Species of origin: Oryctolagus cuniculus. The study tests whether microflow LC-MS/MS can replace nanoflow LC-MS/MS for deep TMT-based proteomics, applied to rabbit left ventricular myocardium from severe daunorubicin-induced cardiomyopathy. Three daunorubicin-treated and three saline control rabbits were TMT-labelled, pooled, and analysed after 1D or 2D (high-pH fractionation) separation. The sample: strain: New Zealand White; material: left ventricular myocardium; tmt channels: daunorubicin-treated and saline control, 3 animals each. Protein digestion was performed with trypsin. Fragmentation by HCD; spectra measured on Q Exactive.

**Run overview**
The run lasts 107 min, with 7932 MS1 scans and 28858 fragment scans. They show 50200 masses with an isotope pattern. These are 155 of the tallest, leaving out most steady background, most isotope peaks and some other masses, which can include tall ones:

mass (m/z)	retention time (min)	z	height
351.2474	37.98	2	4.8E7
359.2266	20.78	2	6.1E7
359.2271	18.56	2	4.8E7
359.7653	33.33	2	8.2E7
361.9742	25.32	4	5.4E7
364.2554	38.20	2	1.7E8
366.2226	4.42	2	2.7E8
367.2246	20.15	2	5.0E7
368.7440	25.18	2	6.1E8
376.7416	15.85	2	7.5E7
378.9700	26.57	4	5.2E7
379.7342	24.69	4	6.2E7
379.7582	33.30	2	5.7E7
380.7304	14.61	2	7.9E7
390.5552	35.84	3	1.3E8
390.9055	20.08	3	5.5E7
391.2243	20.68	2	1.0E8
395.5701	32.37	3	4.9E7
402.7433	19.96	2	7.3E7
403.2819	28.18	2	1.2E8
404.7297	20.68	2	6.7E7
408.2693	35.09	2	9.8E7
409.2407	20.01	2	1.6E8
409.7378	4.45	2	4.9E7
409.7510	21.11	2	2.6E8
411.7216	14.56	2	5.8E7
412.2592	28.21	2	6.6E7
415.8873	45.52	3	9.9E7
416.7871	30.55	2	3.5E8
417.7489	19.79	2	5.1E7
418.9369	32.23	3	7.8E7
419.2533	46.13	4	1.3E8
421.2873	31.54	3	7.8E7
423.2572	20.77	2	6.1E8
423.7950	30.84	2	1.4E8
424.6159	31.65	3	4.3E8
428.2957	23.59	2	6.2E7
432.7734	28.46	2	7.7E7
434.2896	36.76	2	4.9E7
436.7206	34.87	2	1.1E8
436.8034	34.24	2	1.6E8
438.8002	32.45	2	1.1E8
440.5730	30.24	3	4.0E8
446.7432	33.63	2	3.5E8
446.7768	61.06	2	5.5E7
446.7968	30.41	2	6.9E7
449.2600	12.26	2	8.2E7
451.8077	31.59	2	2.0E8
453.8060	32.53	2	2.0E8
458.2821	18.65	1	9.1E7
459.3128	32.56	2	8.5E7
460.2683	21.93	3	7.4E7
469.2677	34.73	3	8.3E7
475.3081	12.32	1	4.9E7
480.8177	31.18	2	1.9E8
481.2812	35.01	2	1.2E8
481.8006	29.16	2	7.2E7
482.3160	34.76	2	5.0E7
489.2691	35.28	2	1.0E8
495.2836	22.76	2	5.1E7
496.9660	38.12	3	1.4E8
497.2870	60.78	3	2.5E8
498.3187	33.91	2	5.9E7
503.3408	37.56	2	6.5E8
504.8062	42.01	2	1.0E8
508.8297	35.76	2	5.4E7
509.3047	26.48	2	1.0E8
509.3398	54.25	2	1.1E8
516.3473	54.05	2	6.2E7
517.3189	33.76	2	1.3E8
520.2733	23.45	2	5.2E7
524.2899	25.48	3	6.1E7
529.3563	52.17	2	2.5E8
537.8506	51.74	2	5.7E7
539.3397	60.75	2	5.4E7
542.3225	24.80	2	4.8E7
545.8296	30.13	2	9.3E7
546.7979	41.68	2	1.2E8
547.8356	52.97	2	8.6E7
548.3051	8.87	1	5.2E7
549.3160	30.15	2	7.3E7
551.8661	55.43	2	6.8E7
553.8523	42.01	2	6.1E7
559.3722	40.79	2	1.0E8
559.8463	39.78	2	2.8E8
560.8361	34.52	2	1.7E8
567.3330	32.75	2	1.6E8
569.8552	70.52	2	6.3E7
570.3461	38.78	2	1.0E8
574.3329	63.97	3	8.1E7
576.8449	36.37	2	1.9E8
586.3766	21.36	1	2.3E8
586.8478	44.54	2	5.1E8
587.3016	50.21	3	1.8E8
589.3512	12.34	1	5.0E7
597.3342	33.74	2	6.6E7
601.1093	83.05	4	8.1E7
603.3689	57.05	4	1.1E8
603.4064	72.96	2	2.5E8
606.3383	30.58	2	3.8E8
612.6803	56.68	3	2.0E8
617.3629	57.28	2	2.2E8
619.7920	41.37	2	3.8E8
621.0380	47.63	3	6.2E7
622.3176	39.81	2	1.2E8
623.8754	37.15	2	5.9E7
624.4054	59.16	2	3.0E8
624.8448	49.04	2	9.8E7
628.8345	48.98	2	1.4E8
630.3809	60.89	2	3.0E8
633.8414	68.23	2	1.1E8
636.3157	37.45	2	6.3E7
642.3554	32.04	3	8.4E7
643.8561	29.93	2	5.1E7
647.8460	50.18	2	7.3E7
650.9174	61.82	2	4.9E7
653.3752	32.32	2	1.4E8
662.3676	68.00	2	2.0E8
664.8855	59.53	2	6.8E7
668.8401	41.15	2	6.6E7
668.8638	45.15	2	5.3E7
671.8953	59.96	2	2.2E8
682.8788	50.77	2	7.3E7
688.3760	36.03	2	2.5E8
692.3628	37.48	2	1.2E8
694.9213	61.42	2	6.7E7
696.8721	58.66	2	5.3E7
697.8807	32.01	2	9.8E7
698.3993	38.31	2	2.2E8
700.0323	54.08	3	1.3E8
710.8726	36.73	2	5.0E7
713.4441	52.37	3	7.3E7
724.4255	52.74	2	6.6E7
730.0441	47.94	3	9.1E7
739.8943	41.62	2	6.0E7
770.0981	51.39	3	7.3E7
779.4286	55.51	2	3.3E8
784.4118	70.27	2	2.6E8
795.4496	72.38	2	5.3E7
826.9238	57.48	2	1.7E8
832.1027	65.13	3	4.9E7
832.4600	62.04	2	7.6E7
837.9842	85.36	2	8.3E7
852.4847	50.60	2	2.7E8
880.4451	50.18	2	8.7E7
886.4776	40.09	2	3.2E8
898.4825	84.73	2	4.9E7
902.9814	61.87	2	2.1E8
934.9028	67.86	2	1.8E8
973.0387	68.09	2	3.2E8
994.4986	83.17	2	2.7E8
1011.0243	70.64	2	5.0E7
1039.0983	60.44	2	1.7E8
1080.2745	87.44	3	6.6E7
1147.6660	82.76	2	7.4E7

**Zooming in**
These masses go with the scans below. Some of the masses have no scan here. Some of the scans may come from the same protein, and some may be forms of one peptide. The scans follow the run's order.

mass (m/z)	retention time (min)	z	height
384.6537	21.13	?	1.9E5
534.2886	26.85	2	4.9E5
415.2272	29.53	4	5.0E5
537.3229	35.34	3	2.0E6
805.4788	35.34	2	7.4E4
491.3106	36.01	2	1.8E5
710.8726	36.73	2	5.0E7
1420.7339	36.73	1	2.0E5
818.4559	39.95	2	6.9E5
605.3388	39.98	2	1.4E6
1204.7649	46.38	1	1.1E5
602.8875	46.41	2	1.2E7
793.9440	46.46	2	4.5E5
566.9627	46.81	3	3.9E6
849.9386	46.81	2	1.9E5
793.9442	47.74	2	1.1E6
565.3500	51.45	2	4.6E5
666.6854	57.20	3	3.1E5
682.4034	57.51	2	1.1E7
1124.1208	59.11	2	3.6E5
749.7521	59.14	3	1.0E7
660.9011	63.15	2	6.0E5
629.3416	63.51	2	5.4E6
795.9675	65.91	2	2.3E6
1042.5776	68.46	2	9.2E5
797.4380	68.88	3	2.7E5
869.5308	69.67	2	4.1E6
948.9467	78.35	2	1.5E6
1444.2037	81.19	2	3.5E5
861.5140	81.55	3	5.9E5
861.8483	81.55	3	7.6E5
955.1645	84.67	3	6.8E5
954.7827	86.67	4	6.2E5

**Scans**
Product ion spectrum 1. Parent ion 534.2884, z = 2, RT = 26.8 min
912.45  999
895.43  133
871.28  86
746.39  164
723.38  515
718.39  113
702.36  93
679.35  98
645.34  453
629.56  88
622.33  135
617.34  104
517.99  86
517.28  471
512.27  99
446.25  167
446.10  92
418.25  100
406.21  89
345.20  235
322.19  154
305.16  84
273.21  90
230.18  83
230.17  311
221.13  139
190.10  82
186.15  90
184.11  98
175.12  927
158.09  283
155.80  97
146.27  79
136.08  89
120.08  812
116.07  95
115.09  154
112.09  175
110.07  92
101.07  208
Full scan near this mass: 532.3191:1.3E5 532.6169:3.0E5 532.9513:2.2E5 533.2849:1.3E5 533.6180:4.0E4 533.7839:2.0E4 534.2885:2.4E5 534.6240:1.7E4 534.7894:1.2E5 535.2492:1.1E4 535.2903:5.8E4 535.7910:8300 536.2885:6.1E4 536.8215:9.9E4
ID: [TMT6plex]-DTAQTFR [0.99]
Peak labels: y1 175.12 | y2 322.19 | y5 622.33 | y6 723.38 | b1 345.20 | b2 446.25 | b3 517.28 | b4 645.34 | b5 746.39 | y1-NH3 158.09 | y2-NH3 305.16 | y3-NH3 406.21 | a2 418.25 | a4 617.34 | a5 718.39 | Imm-Q 101.07 | Imm-R-NH3 112.09 | Imm-F 120.08 | cleaved tag 230.17

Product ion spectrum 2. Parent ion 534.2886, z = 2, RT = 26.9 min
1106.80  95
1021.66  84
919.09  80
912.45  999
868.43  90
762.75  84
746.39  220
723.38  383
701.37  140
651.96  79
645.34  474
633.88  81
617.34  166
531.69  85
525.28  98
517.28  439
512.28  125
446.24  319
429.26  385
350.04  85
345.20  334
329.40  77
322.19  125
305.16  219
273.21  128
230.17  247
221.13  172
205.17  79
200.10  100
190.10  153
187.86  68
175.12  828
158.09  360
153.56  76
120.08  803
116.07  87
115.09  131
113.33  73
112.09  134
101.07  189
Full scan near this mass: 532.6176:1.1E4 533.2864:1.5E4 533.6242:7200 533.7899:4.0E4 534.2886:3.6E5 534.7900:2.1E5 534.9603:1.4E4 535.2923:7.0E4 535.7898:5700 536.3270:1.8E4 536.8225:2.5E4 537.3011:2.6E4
Same precursor as scan 1 and at about the same time. Shared peaks include that scan's b1, b2, b3, b4, b5, y1, y2 and y6.
ID: [TMT6plex]-DTAQTFR [0.98]
Peak labels: y1 175.12 | y2 322.19 | y6 723.38 | b1 345.20 | b2 446.24 | b3 517.28 | b4 645.34 | b5 746.39 | y1-NH3 158.09 | y2-NH3 305.16 | a4 617.34 | prec-H2O 2+ 525.28 | AQ internal 200.10 | Imm-Q 101.07 | Imm-R-NH3 112.09 | Imm-F 120.08 | cleaved tag 230.17

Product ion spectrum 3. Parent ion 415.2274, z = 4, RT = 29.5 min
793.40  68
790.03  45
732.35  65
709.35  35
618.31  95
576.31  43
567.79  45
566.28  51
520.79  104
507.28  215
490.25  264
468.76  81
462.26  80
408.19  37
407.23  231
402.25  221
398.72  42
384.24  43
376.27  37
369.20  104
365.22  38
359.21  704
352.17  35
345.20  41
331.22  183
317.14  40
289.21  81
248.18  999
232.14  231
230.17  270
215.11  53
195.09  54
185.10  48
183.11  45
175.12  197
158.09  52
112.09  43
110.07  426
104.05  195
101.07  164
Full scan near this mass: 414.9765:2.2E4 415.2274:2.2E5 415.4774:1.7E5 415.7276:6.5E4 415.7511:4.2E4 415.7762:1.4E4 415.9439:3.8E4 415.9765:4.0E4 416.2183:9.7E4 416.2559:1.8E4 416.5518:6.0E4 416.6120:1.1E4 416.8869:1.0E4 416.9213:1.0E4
ID: unidentified

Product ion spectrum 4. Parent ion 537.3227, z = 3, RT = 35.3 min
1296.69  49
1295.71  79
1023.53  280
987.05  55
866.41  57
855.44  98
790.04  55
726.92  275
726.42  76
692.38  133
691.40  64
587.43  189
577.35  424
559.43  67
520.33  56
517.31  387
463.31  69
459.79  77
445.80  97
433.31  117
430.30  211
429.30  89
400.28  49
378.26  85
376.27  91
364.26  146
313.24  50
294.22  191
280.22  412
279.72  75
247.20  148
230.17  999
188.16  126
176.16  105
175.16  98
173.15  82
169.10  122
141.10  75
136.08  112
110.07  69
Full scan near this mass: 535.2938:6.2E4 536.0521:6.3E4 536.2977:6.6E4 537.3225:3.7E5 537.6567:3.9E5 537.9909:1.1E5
ID: [TMT6plex]-K[TMT6plex]PAYDGGSK[TMT6plex] [0.99]
Peak labels: y1 376.27 | y2 463.31 | y3 520.33 | y4 577.35 | y5 692.38 | y6 855.44 | y8 1023.53 | b1 587.43 | b1 2+ 294.22 | b3 2+ 378.26 | b4 2+ 459.79 | b5 2+ 517.31 | a1 559.43 | Imm-Y 136.08 | cleaved tag 230.17

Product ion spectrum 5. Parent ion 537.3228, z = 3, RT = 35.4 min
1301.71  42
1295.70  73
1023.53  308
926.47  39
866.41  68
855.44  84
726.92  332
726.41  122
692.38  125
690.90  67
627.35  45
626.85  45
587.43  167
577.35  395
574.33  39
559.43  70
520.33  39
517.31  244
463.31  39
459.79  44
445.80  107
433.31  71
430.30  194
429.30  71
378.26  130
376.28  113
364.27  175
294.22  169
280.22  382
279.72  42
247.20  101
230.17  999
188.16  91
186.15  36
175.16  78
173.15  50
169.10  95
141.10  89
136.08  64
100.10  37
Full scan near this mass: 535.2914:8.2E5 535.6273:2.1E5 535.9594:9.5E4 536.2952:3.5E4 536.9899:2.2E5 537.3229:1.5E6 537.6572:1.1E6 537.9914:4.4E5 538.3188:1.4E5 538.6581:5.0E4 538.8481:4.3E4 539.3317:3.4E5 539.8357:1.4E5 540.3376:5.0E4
The same precursor as scan 4 and at about the same time. Recurring here: that scan's b5 2+, y1, y2, y3, y4, y5, y6 and y8.
ID: [TMT6plex]-K[TMT6plex]PAYDGGSK[TMT6plex] [0.99]
Peak labels: y1 376.28 | y2 463.31 | y3 520.33 | y4 577.35 | y5 692.38 | y6 855.44 | y7 926.47 | y8 1023.53 | b1 587.43 | b1 2+ 294.22 | b3 2+ 378.26 | b4 2+ 459.79 | b5 2+ 517.31 | b7 2+ 574.33 | a1 559.43 | Imm-Y 136.08 | cleaved tag 230.17

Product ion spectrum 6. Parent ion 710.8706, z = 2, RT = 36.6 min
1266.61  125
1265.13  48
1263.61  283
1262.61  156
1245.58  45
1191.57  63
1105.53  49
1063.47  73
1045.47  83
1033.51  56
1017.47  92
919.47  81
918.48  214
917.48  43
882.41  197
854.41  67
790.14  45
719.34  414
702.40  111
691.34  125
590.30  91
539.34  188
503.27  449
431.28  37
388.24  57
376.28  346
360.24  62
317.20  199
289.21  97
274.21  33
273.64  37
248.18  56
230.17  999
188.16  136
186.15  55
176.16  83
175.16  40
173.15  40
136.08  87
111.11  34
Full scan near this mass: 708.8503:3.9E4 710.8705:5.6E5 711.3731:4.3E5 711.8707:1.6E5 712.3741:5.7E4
ID: [TMT6plex]-SADSEYYK[TMT6plex] [0.99]
Peak labels: y1 376.28 | y2 539.34 | y3 702.40 | y5 918.48 | y6 1033.51 | b1 317.20 | b2 388.24 | b3 503.27 | b4 590.30 | b5 719.34 | b6 882.41 | b7 1045.47 | a1 289.21 | a2 360.24 | a5 691.34 | a6 854.41 | a7 1017.47 | Imm-Y 136.08 | cleaved tag 230.17

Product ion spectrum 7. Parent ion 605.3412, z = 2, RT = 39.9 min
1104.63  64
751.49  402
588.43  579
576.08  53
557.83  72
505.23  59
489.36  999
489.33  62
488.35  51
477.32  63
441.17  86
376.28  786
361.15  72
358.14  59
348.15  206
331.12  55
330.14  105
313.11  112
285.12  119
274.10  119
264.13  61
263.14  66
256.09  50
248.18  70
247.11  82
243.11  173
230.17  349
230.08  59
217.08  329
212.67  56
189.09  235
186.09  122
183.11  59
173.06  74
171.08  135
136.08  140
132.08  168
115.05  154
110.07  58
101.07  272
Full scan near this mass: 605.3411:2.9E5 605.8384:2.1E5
ID: TDGGQYVLK[TMT6plex] [0.99]
Peak labels: y1 376.28 | y2 489.36 | y3 588.43 | y4 751.49 | b2 217.08 | b3 274.10 | b4 331.12 | b3-H2O 256.09 | b4-H2O 313.11 | b5-H2O 441.17 | a2 189.09 | GG internal 115.05 | DG internal 173.06 | GQ internal 186.09 | DGG internal 230.08 | GGQ internal 243.11 | YV internal 263.14 | DGGQ internal 358.14 | Imm-Q 101.07 | Imm-Y 136.08 | cleaved tag 230.17

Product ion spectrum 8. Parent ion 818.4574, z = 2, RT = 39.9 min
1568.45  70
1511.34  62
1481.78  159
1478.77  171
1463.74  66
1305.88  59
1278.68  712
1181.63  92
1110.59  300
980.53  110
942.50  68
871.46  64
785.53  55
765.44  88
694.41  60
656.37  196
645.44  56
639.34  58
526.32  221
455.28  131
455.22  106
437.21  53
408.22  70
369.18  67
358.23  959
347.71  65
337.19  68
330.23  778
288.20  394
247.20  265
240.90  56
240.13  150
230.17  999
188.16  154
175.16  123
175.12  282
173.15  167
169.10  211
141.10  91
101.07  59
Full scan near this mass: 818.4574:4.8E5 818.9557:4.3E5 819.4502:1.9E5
ID: [TMT6plex]-QPAPAASQPAAELR [0.99]
Peak labels: y1 175.12 | y2 288.20 | y6 656.37 | y8 871.46 | y9 942.50 | y11 1110.59 | y12 1181.63 | y13 1278.68 | b1 358.23 | b2 455.28 | b3 526.32 | b5 694.41 | b6 765.44 | b8 980.53 | y6-NH3 639.34 | a1 330.23 | PA-CO internal 141.10 | PA internal 169.10 | APA internal 240.13 | PAPA internal 337.19 | PAAE internal 369.18 | PAPAA internal 408.22 | PAASQ internal 455.22 | Imm-Q 101.07 | cleaved tag 230.17

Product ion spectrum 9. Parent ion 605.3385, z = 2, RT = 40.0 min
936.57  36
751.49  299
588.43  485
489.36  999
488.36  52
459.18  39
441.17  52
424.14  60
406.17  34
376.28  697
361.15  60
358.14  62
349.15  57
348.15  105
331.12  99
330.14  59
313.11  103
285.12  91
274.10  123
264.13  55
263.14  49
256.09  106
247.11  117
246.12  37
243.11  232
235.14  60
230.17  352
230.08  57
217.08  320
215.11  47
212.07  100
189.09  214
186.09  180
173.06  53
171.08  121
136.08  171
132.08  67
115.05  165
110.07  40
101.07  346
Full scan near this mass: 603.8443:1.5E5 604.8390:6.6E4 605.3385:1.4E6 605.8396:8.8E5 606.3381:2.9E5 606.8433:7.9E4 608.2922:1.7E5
The same precursor as scan 7 and at about the same time. Shared peaks include that scan's b2, b3, b4, y1, y2, y3 and y4.
ID: TDGGQYVLK[TMT6plex] [0.99]
Peak labels: y1 376.28 | y2 489.36 | y3 588.43 | y4 751.49 | y6 936.57 | b2 217.08 | b3 274.10 | b4 331.12 | b5 459.18 | b3-H2O 256.09 | b4-H2O 313.11 | b5-H2O 441.17 | a2 189.09 | GG internal 115.05 | DG internal 173.06 | GQ internal 186.09 | DGG internal 230.08 | YV-CO internal 235.14 | GGQ internal 243.11 | YV internal 263.14 | GQY internal 349.15 | DGGQ internal 358.14 | GGQY internal 406.17 | Imm-Q 101.07 | Imm-Y 136.08 | cleaved tag 230.17

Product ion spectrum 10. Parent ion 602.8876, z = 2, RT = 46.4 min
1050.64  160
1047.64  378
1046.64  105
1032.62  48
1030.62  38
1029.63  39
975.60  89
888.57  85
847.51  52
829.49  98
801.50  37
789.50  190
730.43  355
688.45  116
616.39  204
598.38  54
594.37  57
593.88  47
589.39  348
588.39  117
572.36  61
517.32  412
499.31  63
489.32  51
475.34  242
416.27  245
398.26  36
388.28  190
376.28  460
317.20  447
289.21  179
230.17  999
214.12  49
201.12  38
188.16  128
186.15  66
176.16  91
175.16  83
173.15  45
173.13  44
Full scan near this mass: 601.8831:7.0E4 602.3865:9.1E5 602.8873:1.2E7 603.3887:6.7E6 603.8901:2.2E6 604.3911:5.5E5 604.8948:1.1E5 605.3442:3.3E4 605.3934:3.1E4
ID: [TMT6plex]-SVTVNVK[TMT6plex] [0.99]
Peak labels: y1 376.28 | y2 475.34 | y3 589.39 | y4 688.45 | y5 789.50 | y6 888.57 | b1 317.20 | b2 416.27 | b3 517.32 | b4 616.39 | b5 730.43 | b6 829.49 | y3-NH3 572.36 | b2-H2O 398.26 | b3-H2O 499.31 | b4-H2O 598.38 | a1 289.21 | a2 388.28 | a3 489.32 | a4 588.39 | a6 801.50 | prec-H2O 2+ 593.88 | prec-NH3 2+ 594.37 | VT-CO internal 173.13 | VT internal 201.12 | VN internal 214.12 | cleaved tag 230.17

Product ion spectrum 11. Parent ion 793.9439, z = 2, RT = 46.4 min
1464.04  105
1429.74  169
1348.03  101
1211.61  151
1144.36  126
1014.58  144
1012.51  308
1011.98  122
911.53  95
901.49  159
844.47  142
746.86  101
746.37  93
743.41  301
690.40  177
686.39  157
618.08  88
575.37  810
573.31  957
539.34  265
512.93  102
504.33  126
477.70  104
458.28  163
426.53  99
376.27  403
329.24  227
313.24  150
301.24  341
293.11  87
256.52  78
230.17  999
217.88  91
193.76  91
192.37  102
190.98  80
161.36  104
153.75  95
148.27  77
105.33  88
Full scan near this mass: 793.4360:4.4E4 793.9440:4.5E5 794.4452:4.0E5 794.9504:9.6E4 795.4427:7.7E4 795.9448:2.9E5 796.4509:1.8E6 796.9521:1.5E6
ID: [TMT6plex]-VEDLGPGN[Deamidated]AQK[TMT6plex] [0.99]
Peak labels: y1 376.27 | y2 504.33 | y3 575.37 | y4 690.40 | y6 844.47 | y7 901.49 | y8 1014.58 | b1 329.24 | b2 458.28 | b3 573.31 | b4 686.39 | b5 743.41 | b8 1012.51 | b10 1211.61 | a1 301.24 | cleaved tag 230.17

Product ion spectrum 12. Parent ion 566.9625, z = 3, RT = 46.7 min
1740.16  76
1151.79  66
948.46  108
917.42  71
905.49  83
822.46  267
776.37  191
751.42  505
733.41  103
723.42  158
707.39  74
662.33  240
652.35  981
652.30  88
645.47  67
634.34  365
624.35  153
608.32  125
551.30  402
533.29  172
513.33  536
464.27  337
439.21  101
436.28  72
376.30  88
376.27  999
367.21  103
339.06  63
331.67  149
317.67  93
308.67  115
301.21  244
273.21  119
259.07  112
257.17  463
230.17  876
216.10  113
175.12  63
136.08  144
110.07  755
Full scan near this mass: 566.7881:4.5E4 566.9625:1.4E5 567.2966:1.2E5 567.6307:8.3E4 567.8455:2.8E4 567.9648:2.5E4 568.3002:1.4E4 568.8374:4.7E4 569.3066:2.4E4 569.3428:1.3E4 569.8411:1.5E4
ID: [TMT6plex]-AYSTVATNC[Methylthio]HK[TMT6plex] [0.99]
Peak labels: y1 376.27 | y2 513.33 | y2 2+ 257.17 | y3 662.33 | y3 2+ 331.67 | y4 776.37 | y5 2+ 439.21 | y6 948.46 | b1 301.21 | b2 464.27 | b3 551.30 | b4 652.35 | b5 751.42 | b6 822.46 | b3-H2O 533.29 | b4-H2O 634.34 | b5-H2O 733.41 | b7-H2O 905.49 | a1 273.21 | a2 436.28 | a4 624.35 | a5 723.42 | TN internal 216.10 | Imm-H 110.07 | Imm-Y 136.08 | cleaved tag 230.17

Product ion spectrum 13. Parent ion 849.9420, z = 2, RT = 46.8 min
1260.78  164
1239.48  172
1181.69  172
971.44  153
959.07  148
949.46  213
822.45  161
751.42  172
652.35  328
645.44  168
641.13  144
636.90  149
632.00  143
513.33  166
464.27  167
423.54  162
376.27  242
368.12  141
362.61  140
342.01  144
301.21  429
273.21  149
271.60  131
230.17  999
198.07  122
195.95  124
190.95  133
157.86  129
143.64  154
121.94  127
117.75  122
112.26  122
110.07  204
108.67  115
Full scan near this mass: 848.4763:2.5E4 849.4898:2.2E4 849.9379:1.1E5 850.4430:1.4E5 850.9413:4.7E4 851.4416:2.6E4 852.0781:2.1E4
Same neutral mass as scan 12, at another charge and at about the same time. Recurring here: that scan's b1, b2, b4, b5, b6, y1 and y2.
ID: [TMT6plex]-AYSTVATNC[Methylthio]HK[TMT6plex] [0.99]
Peak labels: y1 376.27 | y2 513.33 | b1 301.21 | b2 464.27 | b4 652.35 | b5 751.42 | b6 822.45 | a1 273.21 | Imm-H 110.07 | cleaved tag 230.17

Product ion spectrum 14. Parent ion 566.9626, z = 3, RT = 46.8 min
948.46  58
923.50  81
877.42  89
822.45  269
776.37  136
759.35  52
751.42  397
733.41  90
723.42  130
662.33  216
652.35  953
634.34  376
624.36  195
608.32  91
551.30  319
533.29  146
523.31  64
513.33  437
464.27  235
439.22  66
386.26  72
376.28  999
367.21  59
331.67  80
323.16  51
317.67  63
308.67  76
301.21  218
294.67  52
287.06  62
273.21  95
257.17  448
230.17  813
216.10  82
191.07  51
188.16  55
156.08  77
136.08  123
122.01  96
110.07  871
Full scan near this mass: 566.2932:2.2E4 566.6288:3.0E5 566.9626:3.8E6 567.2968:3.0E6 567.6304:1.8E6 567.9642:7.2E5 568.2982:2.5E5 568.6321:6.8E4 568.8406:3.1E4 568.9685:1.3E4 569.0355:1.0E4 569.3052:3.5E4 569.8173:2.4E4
The same precursor as scan 12 and at about the same time. The peaks in common include scan 12's y1, y2, y2 2+, y3, y3 2+, y4, y5 2+ and y6.
ID: [TMT6plex]-AYSTVATNC[Methylthio]HK[TMT6plex] [0.99]
Peak labels: y1 376.28 | y2 513.33 | y2 2+ 257.17 | y3 662.33 | y3 2+ 331.67 | y4 776.37 | y5 877.42 | y5 2+ 439.22 | y6 948.46 | b1 301.21 | b2 464.27 | b3 551.30 | b4 652.35 | b5 751.42 | b6 822.45 | b7 923.50 | y3-NH3 2+ 323.16 | y4-NH3 759.35 | b3-H2O 533.29 | b4-H2O 634.34 | b5-H2O 733.41 | a1 273.21 | a3 523.31 | a4 624.36 | a5 723.42 | TN internal 216.10 | C[Methylthio]H internal 287.06 | Imm-H 110.07 | Imm-Y 136.08 | cleaved tag 230.17

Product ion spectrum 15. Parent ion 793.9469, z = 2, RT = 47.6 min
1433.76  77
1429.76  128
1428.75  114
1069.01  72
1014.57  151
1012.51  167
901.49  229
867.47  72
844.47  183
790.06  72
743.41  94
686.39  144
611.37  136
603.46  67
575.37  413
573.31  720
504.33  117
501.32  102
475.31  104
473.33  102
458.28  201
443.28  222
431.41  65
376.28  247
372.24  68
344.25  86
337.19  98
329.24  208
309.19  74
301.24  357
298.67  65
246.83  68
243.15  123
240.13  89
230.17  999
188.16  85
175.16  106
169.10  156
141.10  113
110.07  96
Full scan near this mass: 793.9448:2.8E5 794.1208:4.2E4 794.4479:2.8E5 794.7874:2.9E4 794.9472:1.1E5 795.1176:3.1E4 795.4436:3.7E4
Same precursor as scan 11. The peaks in common include that scan's b5, b8, y1, y2, y3, y6, y7 and y8.
ID: [TMT6plex]-VEDLGPGN[Deamidated]AQK[TMT6plex] [0.99]
Peak labels: y1 376.28 | y2 504.33 | y3 575.37 | y6 844.47 | y7 901.49 | y8 1014.57 | b1 329.24 | b2 458.28 | b3 573.31 | b4 686.39 | b5 743.41 | b8 1012.51 | a1 301.24 | cleaved tag 230.17

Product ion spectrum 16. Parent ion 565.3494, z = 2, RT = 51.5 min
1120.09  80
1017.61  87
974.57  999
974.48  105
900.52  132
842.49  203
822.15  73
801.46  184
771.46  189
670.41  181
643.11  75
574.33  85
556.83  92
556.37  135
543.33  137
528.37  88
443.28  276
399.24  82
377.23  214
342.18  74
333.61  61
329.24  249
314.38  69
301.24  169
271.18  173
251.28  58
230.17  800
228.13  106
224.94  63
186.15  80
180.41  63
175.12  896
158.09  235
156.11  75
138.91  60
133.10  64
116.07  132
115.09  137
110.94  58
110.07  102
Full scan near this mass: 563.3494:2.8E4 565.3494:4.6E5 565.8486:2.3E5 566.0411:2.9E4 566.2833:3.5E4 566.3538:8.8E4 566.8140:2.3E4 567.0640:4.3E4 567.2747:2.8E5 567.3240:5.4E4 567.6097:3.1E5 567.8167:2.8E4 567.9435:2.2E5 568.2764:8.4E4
ID: [TMT6plex]-VNLNTALR [0.90]
Peak labels: y1 175.12 | y5 574.33 | y7 801.46 | b1 329.24 | b2 443.28 | b3 556.37 | b4 670.41 | b5 771.46 | b6 842.49 | y1-NH3 158.09 | y2-NH3 271.18 | a1 301.24 | a3 528.37 | prec-NH3 2+ 556.83 | NL internal 228.13 | NLN internal 342.18 | cleaved tag 230.17

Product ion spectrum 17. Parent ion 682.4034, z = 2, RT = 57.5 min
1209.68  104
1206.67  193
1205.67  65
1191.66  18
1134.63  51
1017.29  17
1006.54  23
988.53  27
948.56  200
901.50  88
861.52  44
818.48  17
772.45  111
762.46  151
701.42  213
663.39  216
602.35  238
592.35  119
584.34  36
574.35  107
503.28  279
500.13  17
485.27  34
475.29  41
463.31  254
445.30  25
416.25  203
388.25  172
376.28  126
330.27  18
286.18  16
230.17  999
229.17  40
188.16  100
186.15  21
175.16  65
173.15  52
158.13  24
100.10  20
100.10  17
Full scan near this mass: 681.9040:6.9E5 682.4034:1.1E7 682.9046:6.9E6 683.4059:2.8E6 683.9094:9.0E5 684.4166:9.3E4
ID: [TMT6plex]-WSVVAESK[TMT6plex] [0.99]
Peak labels: y1 376.28 | y2 463.31 | y3 592.35 | y4 663.39 | y5 762.46 | y6 861.52 | y7 948.56 | b1 416.25 | b2 503.28 | b3 602.35 | b4 701.42 | b5 772.45 | b6 901.50 | b7 988.53 | y2-H2O 445.30 | b2-H2O 485.27 | b3-H2O 584.34 | a1 388.25 | a2 475.29 | a3 574.35 | SVV internal 286.18 | cleaved tag 230.17

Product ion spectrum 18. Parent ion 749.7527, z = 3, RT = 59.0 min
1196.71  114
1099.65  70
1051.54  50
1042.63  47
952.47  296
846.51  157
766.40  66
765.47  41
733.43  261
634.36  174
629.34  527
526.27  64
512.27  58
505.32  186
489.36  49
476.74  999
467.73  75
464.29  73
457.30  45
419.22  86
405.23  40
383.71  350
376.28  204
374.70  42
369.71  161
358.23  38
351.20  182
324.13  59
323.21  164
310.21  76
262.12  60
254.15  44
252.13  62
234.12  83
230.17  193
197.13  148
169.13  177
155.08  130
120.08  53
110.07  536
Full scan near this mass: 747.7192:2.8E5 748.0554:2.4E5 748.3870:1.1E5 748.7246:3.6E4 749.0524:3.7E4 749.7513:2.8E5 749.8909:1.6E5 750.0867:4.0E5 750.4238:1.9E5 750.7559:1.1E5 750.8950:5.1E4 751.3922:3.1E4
ID: [TMT6plex]-AGVGDHADVPGPVIVEEK[TMT6plex] [0.99]
Peak labels: y1 376.28 | y2 505.32 | y3 634.36 | y4 733.43 | y5 846.51 | y7 1042.63 | y8 1099.65 | y9 1196.71 | b2 358.23 | b3 457.30 | b5 629.34 | b6 766.40 | b6 2+ 383.71 | b7 2+ 419.22 | b8 952.47 | b8 2+ 476.74 | b9 1051.54 | b9 2+ 526.27 | y6-H2O 2+ 464.29 | b6-H2O 2+ 374.70 | b8-H2O 2+ 467.73 | PG internal 155.08 | VP-CO internal 169.13 | VP internal 197.13 | PGP internal 252.13 | VPG internal 254.15 | PVI internal 310.21 | DHA internal 324.13 | VPGP internal 351.20 | Imm-H 110.07 | cleaved tag 230.17

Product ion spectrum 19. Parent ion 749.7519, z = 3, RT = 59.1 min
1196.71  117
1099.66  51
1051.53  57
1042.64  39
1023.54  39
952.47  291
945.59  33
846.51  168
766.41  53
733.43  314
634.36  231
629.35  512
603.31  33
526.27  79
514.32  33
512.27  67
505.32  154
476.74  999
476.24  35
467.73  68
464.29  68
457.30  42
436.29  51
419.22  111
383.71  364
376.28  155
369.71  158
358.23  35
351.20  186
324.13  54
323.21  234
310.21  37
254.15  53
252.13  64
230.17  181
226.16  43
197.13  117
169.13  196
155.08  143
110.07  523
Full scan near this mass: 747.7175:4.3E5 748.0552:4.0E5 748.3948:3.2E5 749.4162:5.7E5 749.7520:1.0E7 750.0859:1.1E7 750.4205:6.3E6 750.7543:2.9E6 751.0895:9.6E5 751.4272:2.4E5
Same precursor as scan 18 and at about the same time. Recurring here: that scan's y1, y2, y3, y4, y5, y7, y8 and y9.
ID: [TMT6plex]-AGVGDHADVPGPVIVEEK[TMT6plex] [0.99]
Peak labels: y1 376.28 | y2 505.32 | y3 634.36 | y4 733.43 | y5 846.51 | y6 945.59 | y7 1042.64 | y8 1099.66 | y9 1196.71 | b2 358.23 | b3 457.30 | b4 514.32 | b5 629.35 | b6 766.41 | b6 2+ 383.71 | b7 2+ 419.22 | b8 952.47 | b8 2+ 476.74 | b9 1051.53 | b9 2+ 526.27 | b11 2+ 603.31 | y6-H2O 2+ 464.29 | b8-H2O 2+ 467.73 | a9 1023.54 | PG internal 155.08 | VP-CO internal 169.13 | VP internal 197.13 | PGP internal 252.13 | VPG internal 254.15 | PVI internal 310.21 | DHA internal 324.13 | VPGP internal 351.20 | Imm-H 110.07 | cleaved tag 230.17

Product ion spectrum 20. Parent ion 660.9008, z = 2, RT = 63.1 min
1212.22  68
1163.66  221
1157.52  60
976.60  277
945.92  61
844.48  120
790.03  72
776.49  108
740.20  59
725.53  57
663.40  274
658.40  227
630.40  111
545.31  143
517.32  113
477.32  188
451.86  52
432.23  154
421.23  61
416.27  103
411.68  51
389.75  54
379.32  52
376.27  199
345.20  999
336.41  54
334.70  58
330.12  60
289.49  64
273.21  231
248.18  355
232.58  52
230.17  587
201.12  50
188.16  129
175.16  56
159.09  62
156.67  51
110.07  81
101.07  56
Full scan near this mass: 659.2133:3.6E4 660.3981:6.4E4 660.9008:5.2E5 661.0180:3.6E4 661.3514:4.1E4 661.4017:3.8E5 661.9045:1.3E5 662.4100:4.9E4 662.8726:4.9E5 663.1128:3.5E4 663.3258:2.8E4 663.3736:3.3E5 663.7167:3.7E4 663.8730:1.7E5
ID: [TMT6plex]-N[Deamidated]SILWTK[TMT6plex] [0.99]
Peak labels: y1 376.27 | y2 477.32 | y3 663.40 | y4 776.49 | y6 976.60 | b1 345.20 | b2 432.23 | b3 545.31 | b4 658.40 | b5 844.48 | a3 517.32 | a4 630.40 | SI internal 201.12 | Imm-W 159.09 | cleaved tag 230.17

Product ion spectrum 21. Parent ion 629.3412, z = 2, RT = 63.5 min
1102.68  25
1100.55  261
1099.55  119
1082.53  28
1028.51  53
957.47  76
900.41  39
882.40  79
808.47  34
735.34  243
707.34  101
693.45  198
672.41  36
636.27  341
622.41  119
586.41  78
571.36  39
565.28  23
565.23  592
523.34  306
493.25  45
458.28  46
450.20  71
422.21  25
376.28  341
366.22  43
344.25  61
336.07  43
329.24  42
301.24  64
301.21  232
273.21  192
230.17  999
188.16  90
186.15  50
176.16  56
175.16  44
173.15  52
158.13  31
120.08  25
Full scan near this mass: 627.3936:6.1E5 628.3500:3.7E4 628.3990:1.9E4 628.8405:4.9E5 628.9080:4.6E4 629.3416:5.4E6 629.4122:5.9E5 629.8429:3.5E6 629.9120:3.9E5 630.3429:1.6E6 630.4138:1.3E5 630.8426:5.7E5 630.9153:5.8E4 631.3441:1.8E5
ID: [TMT6plex]-AC[Methylthio]DAVFK[TMT6plex] [0.99]
Peak labels: y1 376.28 | y2 523.34 | y3 622.41 | y4 693.45 | y5 808.47 | y6 957.47 | b1 301.21 | b2 450.20 | b3 565.23 | b4 636.27 | b5 735.34 | b6 882.40 | a1 273.21 | a2 422.21 | a5 707.34 | C[Methylthio]DA internal 336.07 | Imm-F 120.08 | cleaved tag 230.17

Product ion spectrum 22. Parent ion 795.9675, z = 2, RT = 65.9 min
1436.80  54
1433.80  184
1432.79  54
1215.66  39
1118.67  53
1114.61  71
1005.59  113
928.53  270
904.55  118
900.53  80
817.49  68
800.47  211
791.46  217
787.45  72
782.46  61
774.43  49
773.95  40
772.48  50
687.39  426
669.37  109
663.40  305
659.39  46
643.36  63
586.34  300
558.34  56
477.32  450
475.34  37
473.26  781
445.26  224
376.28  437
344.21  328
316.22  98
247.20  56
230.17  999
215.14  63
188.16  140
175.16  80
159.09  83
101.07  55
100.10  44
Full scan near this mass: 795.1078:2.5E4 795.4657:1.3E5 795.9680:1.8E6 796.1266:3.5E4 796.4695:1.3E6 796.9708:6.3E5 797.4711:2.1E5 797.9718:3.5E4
ID: [TMT6plex]-NEITLQWTK[TMT6plex] [0.99]
Peak labels: y1 376.28 | y2 477.32 | y3 663.40 | y4 791.46 | y5 904.55 | y6 1005.59 | y7 1118.67 | b1 344.21 | b2 473.26 | b3 586.34 | b4 687.39 | b5 800.47 | b6 928.53 | b7 1114.61 | b8 1215.66 | y4-NH3 774.43 | b4-H2O 669.37 | b5-H2O 782.46 | a1 316.22 | a2 445.26 | a3 558.34 | a4 659.39 | a5 772.48 | a6 900.53 | prec-NH3 2+ 787.45 | IT internal 215.14 | Imm-Q 101.07 | Imm-W 159.09 | cleaved tag 230.17

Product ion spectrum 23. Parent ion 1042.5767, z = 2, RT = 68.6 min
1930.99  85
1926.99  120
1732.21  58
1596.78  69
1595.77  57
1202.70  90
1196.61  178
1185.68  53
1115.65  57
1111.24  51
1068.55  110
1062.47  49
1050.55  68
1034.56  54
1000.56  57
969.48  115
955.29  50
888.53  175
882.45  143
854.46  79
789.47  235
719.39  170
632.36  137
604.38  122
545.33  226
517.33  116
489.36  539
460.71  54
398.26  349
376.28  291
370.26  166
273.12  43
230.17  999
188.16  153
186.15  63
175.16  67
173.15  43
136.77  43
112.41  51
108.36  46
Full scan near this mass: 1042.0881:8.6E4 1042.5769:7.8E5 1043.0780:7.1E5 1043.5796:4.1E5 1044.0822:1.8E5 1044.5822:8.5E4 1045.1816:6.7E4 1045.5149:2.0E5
ID: [TMT6plex]-PAFSSYSVQVGQDLK[TMT6plex] [0.99]
Peak labels: y1 376.28 | y2 489.36 | y3 604.38 | y5 789.47 | y6 888.53 | y8 1115.65 | y9 1202.70 | b2 398.26 | b3 545.33 | b4 632.36 | b5 719.39 | b6 882.45 | b7 969.48 | b8 1068.55 | b9 1196.61 | b13 1595.77 | b8-H2O 1050.55 | a2 370.26 | a3 517.33 | a6 854.46 | cleaved tag 230.17 | b13 13C 1596.78

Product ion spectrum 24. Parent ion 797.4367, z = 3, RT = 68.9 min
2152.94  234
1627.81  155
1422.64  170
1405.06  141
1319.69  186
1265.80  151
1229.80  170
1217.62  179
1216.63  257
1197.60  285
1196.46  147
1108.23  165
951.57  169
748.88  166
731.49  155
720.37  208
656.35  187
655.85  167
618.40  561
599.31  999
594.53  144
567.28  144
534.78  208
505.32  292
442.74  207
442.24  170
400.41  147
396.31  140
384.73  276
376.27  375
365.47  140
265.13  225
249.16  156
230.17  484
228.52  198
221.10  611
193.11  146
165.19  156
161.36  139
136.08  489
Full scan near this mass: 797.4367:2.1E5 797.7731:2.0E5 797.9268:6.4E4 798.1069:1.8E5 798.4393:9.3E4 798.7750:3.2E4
ID: [TMT6plex]-ARPVDDGGAEIEGYILEK[TMT6plex] [0.99]
Peak labels: y1 376.27 | y2 505.32 | y3 618.40 | y4 731.49 | y6 951.57 | b5 2+ 384.73 | b6 2+ 442.24 | b9 2+ 534.78 | b10 1197.60 | b10 2+ 599.31 | b11 2+ 655.85 | b12 2+ 720.37 | b13 2+ 748.88 | Imm-Y 136.08 | cleaved tag 230.17 | b11 2+ 13C 656.35

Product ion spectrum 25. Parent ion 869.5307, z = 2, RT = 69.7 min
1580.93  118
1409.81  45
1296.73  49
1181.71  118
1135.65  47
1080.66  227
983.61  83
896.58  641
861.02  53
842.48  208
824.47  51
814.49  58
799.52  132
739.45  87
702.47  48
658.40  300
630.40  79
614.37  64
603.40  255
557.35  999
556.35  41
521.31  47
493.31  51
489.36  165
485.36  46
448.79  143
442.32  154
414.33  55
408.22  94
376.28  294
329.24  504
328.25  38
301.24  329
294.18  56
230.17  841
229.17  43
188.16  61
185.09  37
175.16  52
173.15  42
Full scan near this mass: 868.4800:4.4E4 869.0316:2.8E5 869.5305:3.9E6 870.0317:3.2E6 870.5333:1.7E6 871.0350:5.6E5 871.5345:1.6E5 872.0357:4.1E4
ID: [TMT6plex]-VLDTPSPPVNLK[TMT6plex] [0.99]
Peak labels: y1 376.28 | y2 489.36 | y3 603.40 | y4 702.47 | y5 799.52 | y6 896.58 | y6 2+ 448.79 | y7 983.61 | y8 1080.66 | y9 1181.71 | y10 1296.73 | y11 1409.81 | b1 329.24 | b2 442.32 | b3 557.35 | b4 658.40 | b6 842.48 | b9 1135.65 | b6-H2O 824.47 | a1 301.24 | a2 414.33 | a4 630.40 | a6 814.49 | prec-NH3 2+ 861.02 | PS internal 185.09 | PPV internal 294.18 | PPVN internal 408.22 | PPVNL internal 521.31 | cleaved tag 230.17

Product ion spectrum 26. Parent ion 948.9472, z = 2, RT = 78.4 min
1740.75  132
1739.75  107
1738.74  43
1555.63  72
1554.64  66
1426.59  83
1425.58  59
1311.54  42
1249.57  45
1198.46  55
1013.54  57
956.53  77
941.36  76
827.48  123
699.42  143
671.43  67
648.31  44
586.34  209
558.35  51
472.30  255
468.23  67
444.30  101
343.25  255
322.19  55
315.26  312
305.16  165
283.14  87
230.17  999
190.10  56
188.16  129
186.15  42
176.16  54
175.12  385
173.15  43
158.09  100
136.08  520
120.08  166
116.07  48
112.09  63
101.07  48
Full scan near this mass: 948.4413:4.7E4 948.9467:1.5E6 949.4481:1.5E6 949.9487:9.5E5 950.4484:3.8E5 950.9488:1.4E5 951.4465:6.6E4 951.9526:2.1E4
ID: [TMT6plex]-IDQLQEGC[Methylthio]SYYFR [0.99]
Peak labels: y1 175.12 | y2 322.19 | y4 648.31 | y7 941.36 | y9 1198.46 | y10 1311.54 | y12 1554.64 | b1 343.25 | b3 586.34 | b4 699.42 | b5 827.48 | b6 956.53 | b7 1013.54 | b9 1249.57 | y1-NH3 158.09 | y2-NH3 305.16 | y3-NH3 468.23 | a1 315.26 | a3 558.35 | a4 671.43 | Imm-Q 101.07 | Imm-R-NH3 112.09 | Imm-F 120.08 | Imm-Y 136.08 | cleaved tag 230.17 | y12 13C 1555.63

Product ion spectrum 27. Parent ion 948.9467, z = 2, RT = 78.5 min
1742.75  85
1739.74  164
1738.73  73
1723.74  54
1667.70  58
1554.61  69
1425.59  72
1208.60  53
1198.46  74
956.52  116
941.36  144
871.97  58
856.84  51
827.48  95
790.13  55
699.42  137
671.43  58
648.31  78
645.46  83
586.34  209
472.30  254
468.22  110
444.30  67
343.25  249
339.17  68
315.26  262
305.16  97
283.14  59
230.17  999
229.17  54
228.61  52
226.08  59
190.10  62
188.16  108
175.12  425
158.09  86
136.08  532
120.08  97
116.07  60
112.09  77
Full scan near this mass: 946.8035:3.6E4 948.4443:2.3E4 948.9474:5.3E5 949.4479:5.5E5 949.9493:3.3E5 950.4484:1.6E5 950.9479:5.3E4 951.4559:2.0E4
The same precursor as scan 26 and at about the same time. Recurring here: scan 26's b3, b4, b5, b6, y1, y4, y7 and y9.
ID: [TMT6plex]-IDQLQEGC[Methylthio]SYYFR [0.99]
Peak labels: y1 175.12 | y4 648.31 | y7 941.36 | y9 1198.46 | b1 343.25 | b3 586.34 | b4 699.42 | b5 827.48 | b6 956.52 | y1-NH3 158.09 | y2-NH3 305.16 | y3-NH3 468.22 | a1 315.26 | a4 671.43 | Imm-R-NH3 112.09 | Imm-F 120.08 | Imm-Y 136.08 | cleaved tag 230.17

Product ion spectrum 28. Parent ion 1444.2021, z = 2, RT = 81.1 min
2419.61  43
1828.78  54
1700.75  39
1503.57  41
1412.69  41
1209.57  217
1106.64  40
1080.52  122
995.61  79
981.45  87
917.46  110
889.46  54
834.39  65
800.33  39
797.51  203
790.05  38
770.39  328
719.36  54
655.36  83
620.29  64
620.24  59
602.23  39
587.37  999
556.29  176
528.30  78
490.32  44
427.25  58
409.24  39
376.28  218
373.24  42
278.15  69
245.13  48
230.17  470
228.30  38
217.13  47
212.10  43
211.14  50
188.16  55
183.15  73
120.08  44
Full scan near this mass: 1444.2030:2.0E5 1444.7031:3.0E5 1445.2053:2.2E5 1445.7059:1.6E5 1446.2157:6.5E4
ID: [TMT6plex]-M[Oxidation]NEVDFYEPFMDEPTPIPNK[TMT6plex] [0.90]
Peak labels: y1 376.28 | y2 490.32 | y3 587.37 | y5 797.51 | y7 995.61 | b3 620.29 | b4 719.36 | b5 834.39 | b6 981.45 | y8-H2O 1106.64 | b2-CH4SO 427.25 | b3-CH4SO 556.29 | b4-CH4SO 655.36 | b5-CH4SO 770.39 | b6-CH4SO 917.46 | b7-CH4SO 1080.52 | b8-CH4SO 1209.57 | PI-CO internal 183.15 | PI internal 211.14 | PN internal 212.10 | PF-CO internal 217.13 | PF internal 245.13 | PTPI internal 409.24 | PFMDE internal 620.24 | Imm-F 120.08 | cleaved tag 230.17

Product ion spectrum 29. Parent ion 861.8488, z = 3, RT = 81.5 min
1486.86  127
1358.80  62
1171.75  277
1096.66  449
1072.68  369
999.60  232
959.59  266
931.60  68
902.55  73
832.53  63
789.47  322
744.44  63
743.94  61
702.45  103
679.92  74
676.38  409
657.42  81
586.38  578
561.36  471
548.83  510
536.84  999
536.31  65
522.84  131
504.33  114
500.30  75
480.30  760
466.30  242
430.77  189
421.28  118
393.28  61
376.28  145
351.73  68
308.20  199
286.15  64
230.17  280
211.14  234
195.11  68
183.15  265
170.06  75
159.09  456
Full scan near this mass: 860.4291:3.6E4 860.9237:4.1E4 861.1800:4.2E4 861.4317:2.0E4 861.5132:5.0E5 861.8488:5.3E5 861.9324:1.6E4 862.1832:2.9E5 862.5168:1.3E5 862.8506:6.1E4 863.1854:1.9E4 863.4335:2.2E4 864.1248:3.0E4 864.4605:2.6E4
ID: [TMT6plex]-K[TMT6plex]DSAVLVWEPPIIDGGAK[TMT6plex] isolated at M+1 [0.99]
Peak labels: y1 376.28 | y3 504.33 | y4 561.36 | y5 676.38 | y6 789.47 | y7 902.55 | y8 999.60 | y8 2+ 500.30 | y9 1096.66 | y9 2+ 548.83 | b2 702.45 | b2 2+ 351.73 | b4 2+ 430.77 | b5 959.59 | b5 2+ 480.30 | b6 1072.68 | b6 2+ 536.84 | b7 1171.75 | b7 2+ 586.38 | b9 1486.86 | b9 2+ 743.94 | a5 931.60 | PI-CO internal 183.15 | PP internal 195.11 | PI internal 211.14 | VW internal 286.15 | PPI internal 308.20 | PPII internal 421.28 | PPIID internal 536.31 | Imm-W 159.09 | cleaved tag 230.17 | b9 2+ 13C 744.44

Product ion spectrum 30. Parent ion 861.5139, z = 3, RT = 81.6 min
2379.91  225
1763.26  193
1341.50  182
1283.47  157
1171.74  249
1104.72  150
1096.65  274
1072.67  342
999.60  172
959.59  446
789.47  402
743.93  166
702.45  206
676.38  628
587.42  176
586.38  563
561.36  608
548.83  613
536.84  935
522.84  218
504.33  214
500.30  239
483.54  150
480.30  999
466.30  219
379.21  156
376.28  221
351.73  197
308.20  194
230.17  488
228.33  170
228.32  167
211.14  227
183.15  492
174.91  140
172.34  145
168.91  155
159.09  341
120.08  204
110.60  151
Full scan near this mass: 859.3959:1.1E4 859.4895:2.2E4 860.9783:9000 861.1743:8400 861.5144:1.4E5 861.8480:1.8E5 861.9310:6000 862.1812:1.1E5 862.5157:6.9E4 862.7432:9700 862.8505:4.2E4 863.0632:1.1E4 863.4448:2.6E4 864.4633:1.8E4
ID: [TMT6plex]-K[TMT6plex]DSAVLVWEPPIIDGGAK[TMT6plex] [0.99]
Peak labels: y1 376.28 | y3 504.33 | y4 561.36 | y5 676.38 | y6 789.47 | y8 999.60 | y8 2+ 500.30 | y9 1096.65 | y9 2+ 548.83 | b1 587.42 | b2 702.45 | b2 2+ 351.73 | b5 959.59 | b5 2+ 480.30 | b6 1072.67 | b6 2+ 536.84 | b7 1171.74 | b7 2+ 586.38 | b9 2+ 743.93 | PI-CO internal 183.15 | PI internal 211.14 | PPI internal 308.20 | Imm-W 159.09 | cleaved tag 230.17

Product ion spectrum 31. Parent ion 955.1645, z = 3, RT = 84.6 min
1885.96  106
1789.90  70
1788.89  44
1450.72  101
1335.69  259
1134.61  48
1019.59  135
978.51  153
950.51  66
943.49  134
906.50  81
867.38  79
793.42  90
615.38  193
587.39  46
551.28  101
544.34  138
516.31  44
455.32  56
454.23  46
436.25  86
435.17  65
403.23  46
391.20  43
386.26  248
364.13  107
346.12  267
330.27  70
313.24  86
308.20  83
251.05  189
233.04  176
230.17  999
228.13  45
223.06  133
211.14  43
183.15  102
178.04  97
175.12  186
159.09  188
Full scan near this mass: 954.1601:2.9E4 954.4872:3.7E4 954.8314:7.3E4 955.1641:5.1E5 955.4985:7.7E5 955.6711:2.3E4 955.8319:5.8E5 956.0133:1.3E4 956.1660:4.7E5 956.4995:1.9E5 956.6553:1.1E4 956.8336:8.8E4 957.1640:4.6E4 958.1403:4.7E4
ID: C[Methylthio]TLAWK[TMT6plex]PPLQDGGSDIINYIVER [0.99]
Peak labels: y1 175.12 | y3 403.23 | y4 516.31 | y6 793.42 | y7 906.50 | y8 1019.59 | y9 1134.61 | y12 1335.69 | y13 1450.72 | y17 1885.96 | y17 2+ 943.49 | b2 251.05 | b3 364.13 | b4 435.17 | b6 978.51 | b2-H2O 233.04 | b3-H2O 346.12 | a2 223.06 | a6 950.51 | PL-CO internal 183.15 | PL internal 211.14 | IN internal 228.13 | PPL internal 308.20 | INY internal 391.20 | PPLQ internal 436.25 | PLQD internal 454.23 | K[TMT6plex]P internal 455.32 | WK[TMT6plex] internal 544.34 | PPLQD internal 551.28 | AWK[TMT6plex] internal 615.38 | Imm-W 159.09 | cleaved tag 230.17

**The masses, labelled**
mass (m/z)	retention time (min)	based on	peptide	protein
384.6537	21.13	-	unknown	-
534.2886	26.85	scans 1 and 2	[TMT6plex]-DTAQTFR	RLA class I histocompatibility antigen, alpha chain 11/11 (P01894)
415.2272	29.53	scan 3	unknown	-
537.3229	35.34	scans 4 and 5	[TMT6plex]-K[TMT6plex]PAYDGGSK[TMT6plex]	Titin (Q28733)
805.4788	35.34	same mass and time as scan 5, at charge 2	[TMT6plex]-K[TMT6plex]PAYDGGSK[TMT6plex]	Titin (Q28733)
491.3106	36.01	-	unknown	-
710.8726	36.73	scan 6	[TMT6plex]-SADSEYYK[TMT6plex]	CASQ2
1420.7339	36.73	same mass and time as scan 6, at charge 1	[TMT6plex]-SADSEYYK[TMT6plex]	CASQ2
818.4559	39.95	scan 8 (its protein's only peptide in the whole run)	[TMT6plex]-QPAPAASQPAAELR	E2 ubiquitin-conjugating enzyme (A0A5F9DII5) (rests on one peptide)
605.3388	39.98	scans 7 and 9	TDGGQYVLK[TMT6plex]	Titin (Q28733)
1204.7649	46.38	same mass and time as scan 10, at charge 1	[TMT6plex]-SVTVNVK[TMT6plex]	Titin (Q28733)
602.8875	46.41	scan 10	[TMT6plex]-SVTVNVK[TMT6plex]	Titin (Q28733)
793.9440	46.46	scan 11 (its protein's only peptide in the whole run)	[TMT6plex]-VEDLGPGN[Deamidated]AQK[TMT6plex]	MTCH2 (rests on one peptide)
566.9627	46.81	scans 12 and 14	[TMT6plex]-AYSTVATNC[Methylthio]HK[TMT6plex]	Titin (Q28733)
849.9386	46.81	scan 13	[TMT6plex]-AYSTVATNC[Methylthio]HK[TMT6plex]	Titin (Q28733)
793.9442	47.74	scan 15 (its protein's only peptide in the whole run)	[TMT6plex]-VEDLGPGN[Deamidated]AQK[TMT6plex]	MTCH2 (rests on one peptide)
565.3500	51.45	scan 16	[TMT6plex]-VNLNTALR	RLA class I histocompatibility antigen, alpha chain 11/11 (P01894)
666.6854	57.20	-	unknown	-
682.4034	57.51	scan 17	[TMT6plex]-WSVVAESK[TMT6plex]	Titin (Q28733)
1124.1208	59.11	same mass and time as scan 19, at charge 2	[TMT6plex]-AGVGDHADVPGPVIVEEK[TMT6plex]	Titin (Q28733)
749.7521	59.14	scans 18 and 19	[TMT6plex]-AGVGDHADVPGPVIVEEK[TMT6plex]	Titin (Q28733)
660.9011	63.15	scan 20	[TMT6plex]-N[Deamidated]SILWTK[TMT6plex]	Titin (Q28733)
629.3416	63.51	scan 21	[TMT6plex]-AC[Methylthio]DAVFK[TMT6plex]	Titin (Q28733)
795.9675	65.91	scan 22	[TMT6plex]-NEITLQWTK[TMT6plex]	Titin (Q28733)
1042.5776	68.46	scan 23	[TMT6plex]-PAFSSYSVQVGQDLK[TMT6plex]	Titin (Q28733)
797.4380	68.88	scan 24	[TMT6plex]-ARPVDDGGAEIEGYILEK[TMT6plex]	Titin (Q28733)
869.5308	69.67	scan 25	[TMT6plex]-VLDTPSPPVNLK[TMT6plex]	Titin (Q28733)
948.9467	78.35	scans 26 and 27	[TMT6plex]-IDQLQEGC[Methylthio]SYYFR	Titin (Q28733)
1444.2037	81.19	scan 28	[TMT6plex]-M[Oxidation]NEVDFYEPFMDEPTPIPNK[TMT6plex]	CASQ2
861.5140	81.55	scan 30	[TMT6plex]-K[TMT6plex]DSAVLVWEPPIIDGGAK[TMT6plex]	Titin (Q28733)
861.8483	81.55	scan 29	[TMT6plex]-K[TMT6plex]DSAVLVWEPPIIDGGAK[TMT6plex] isolated at M+1	Titin (Q28733)
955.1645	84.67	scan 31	C[Methylthio]TLAWK[TMT6plex]PPLQDGGSDIINYIVER	Titin (Q28733)
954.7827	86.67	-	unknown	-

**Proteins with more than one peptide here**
- Scans 1, 2 and 16: 2 peptides of RLA class I histocompatibility antigen, alpha chain 11/11 (P01894). These scans cover residues 93-107 of its 361 residues.
- Scans 4, 5, 7, 9, 10, 12, 13, 14, 17, 18, 19, 20, 21, 22, 23, 24, 25, 26, 27, 29, 30 and 31: 15 peptides of Titin (Q28733). These scans cover residues 3681-3687, 3929-3939, 4558-4564, 4586-4608, 4851-4868, 4962-4973, 5026-5038, 5166-5180, 5397-5403, 5467-5475, 6061-6078, 6191-6198, 6557-6565, 6706-6714 and 6855-6872 of its 6875 residues.
- Scans 6 and 28: 2 peptides of Calsequestrin-2 (CASQ2, P31235). These scans cover residues 173-180 and 211-230 of its 409 residues.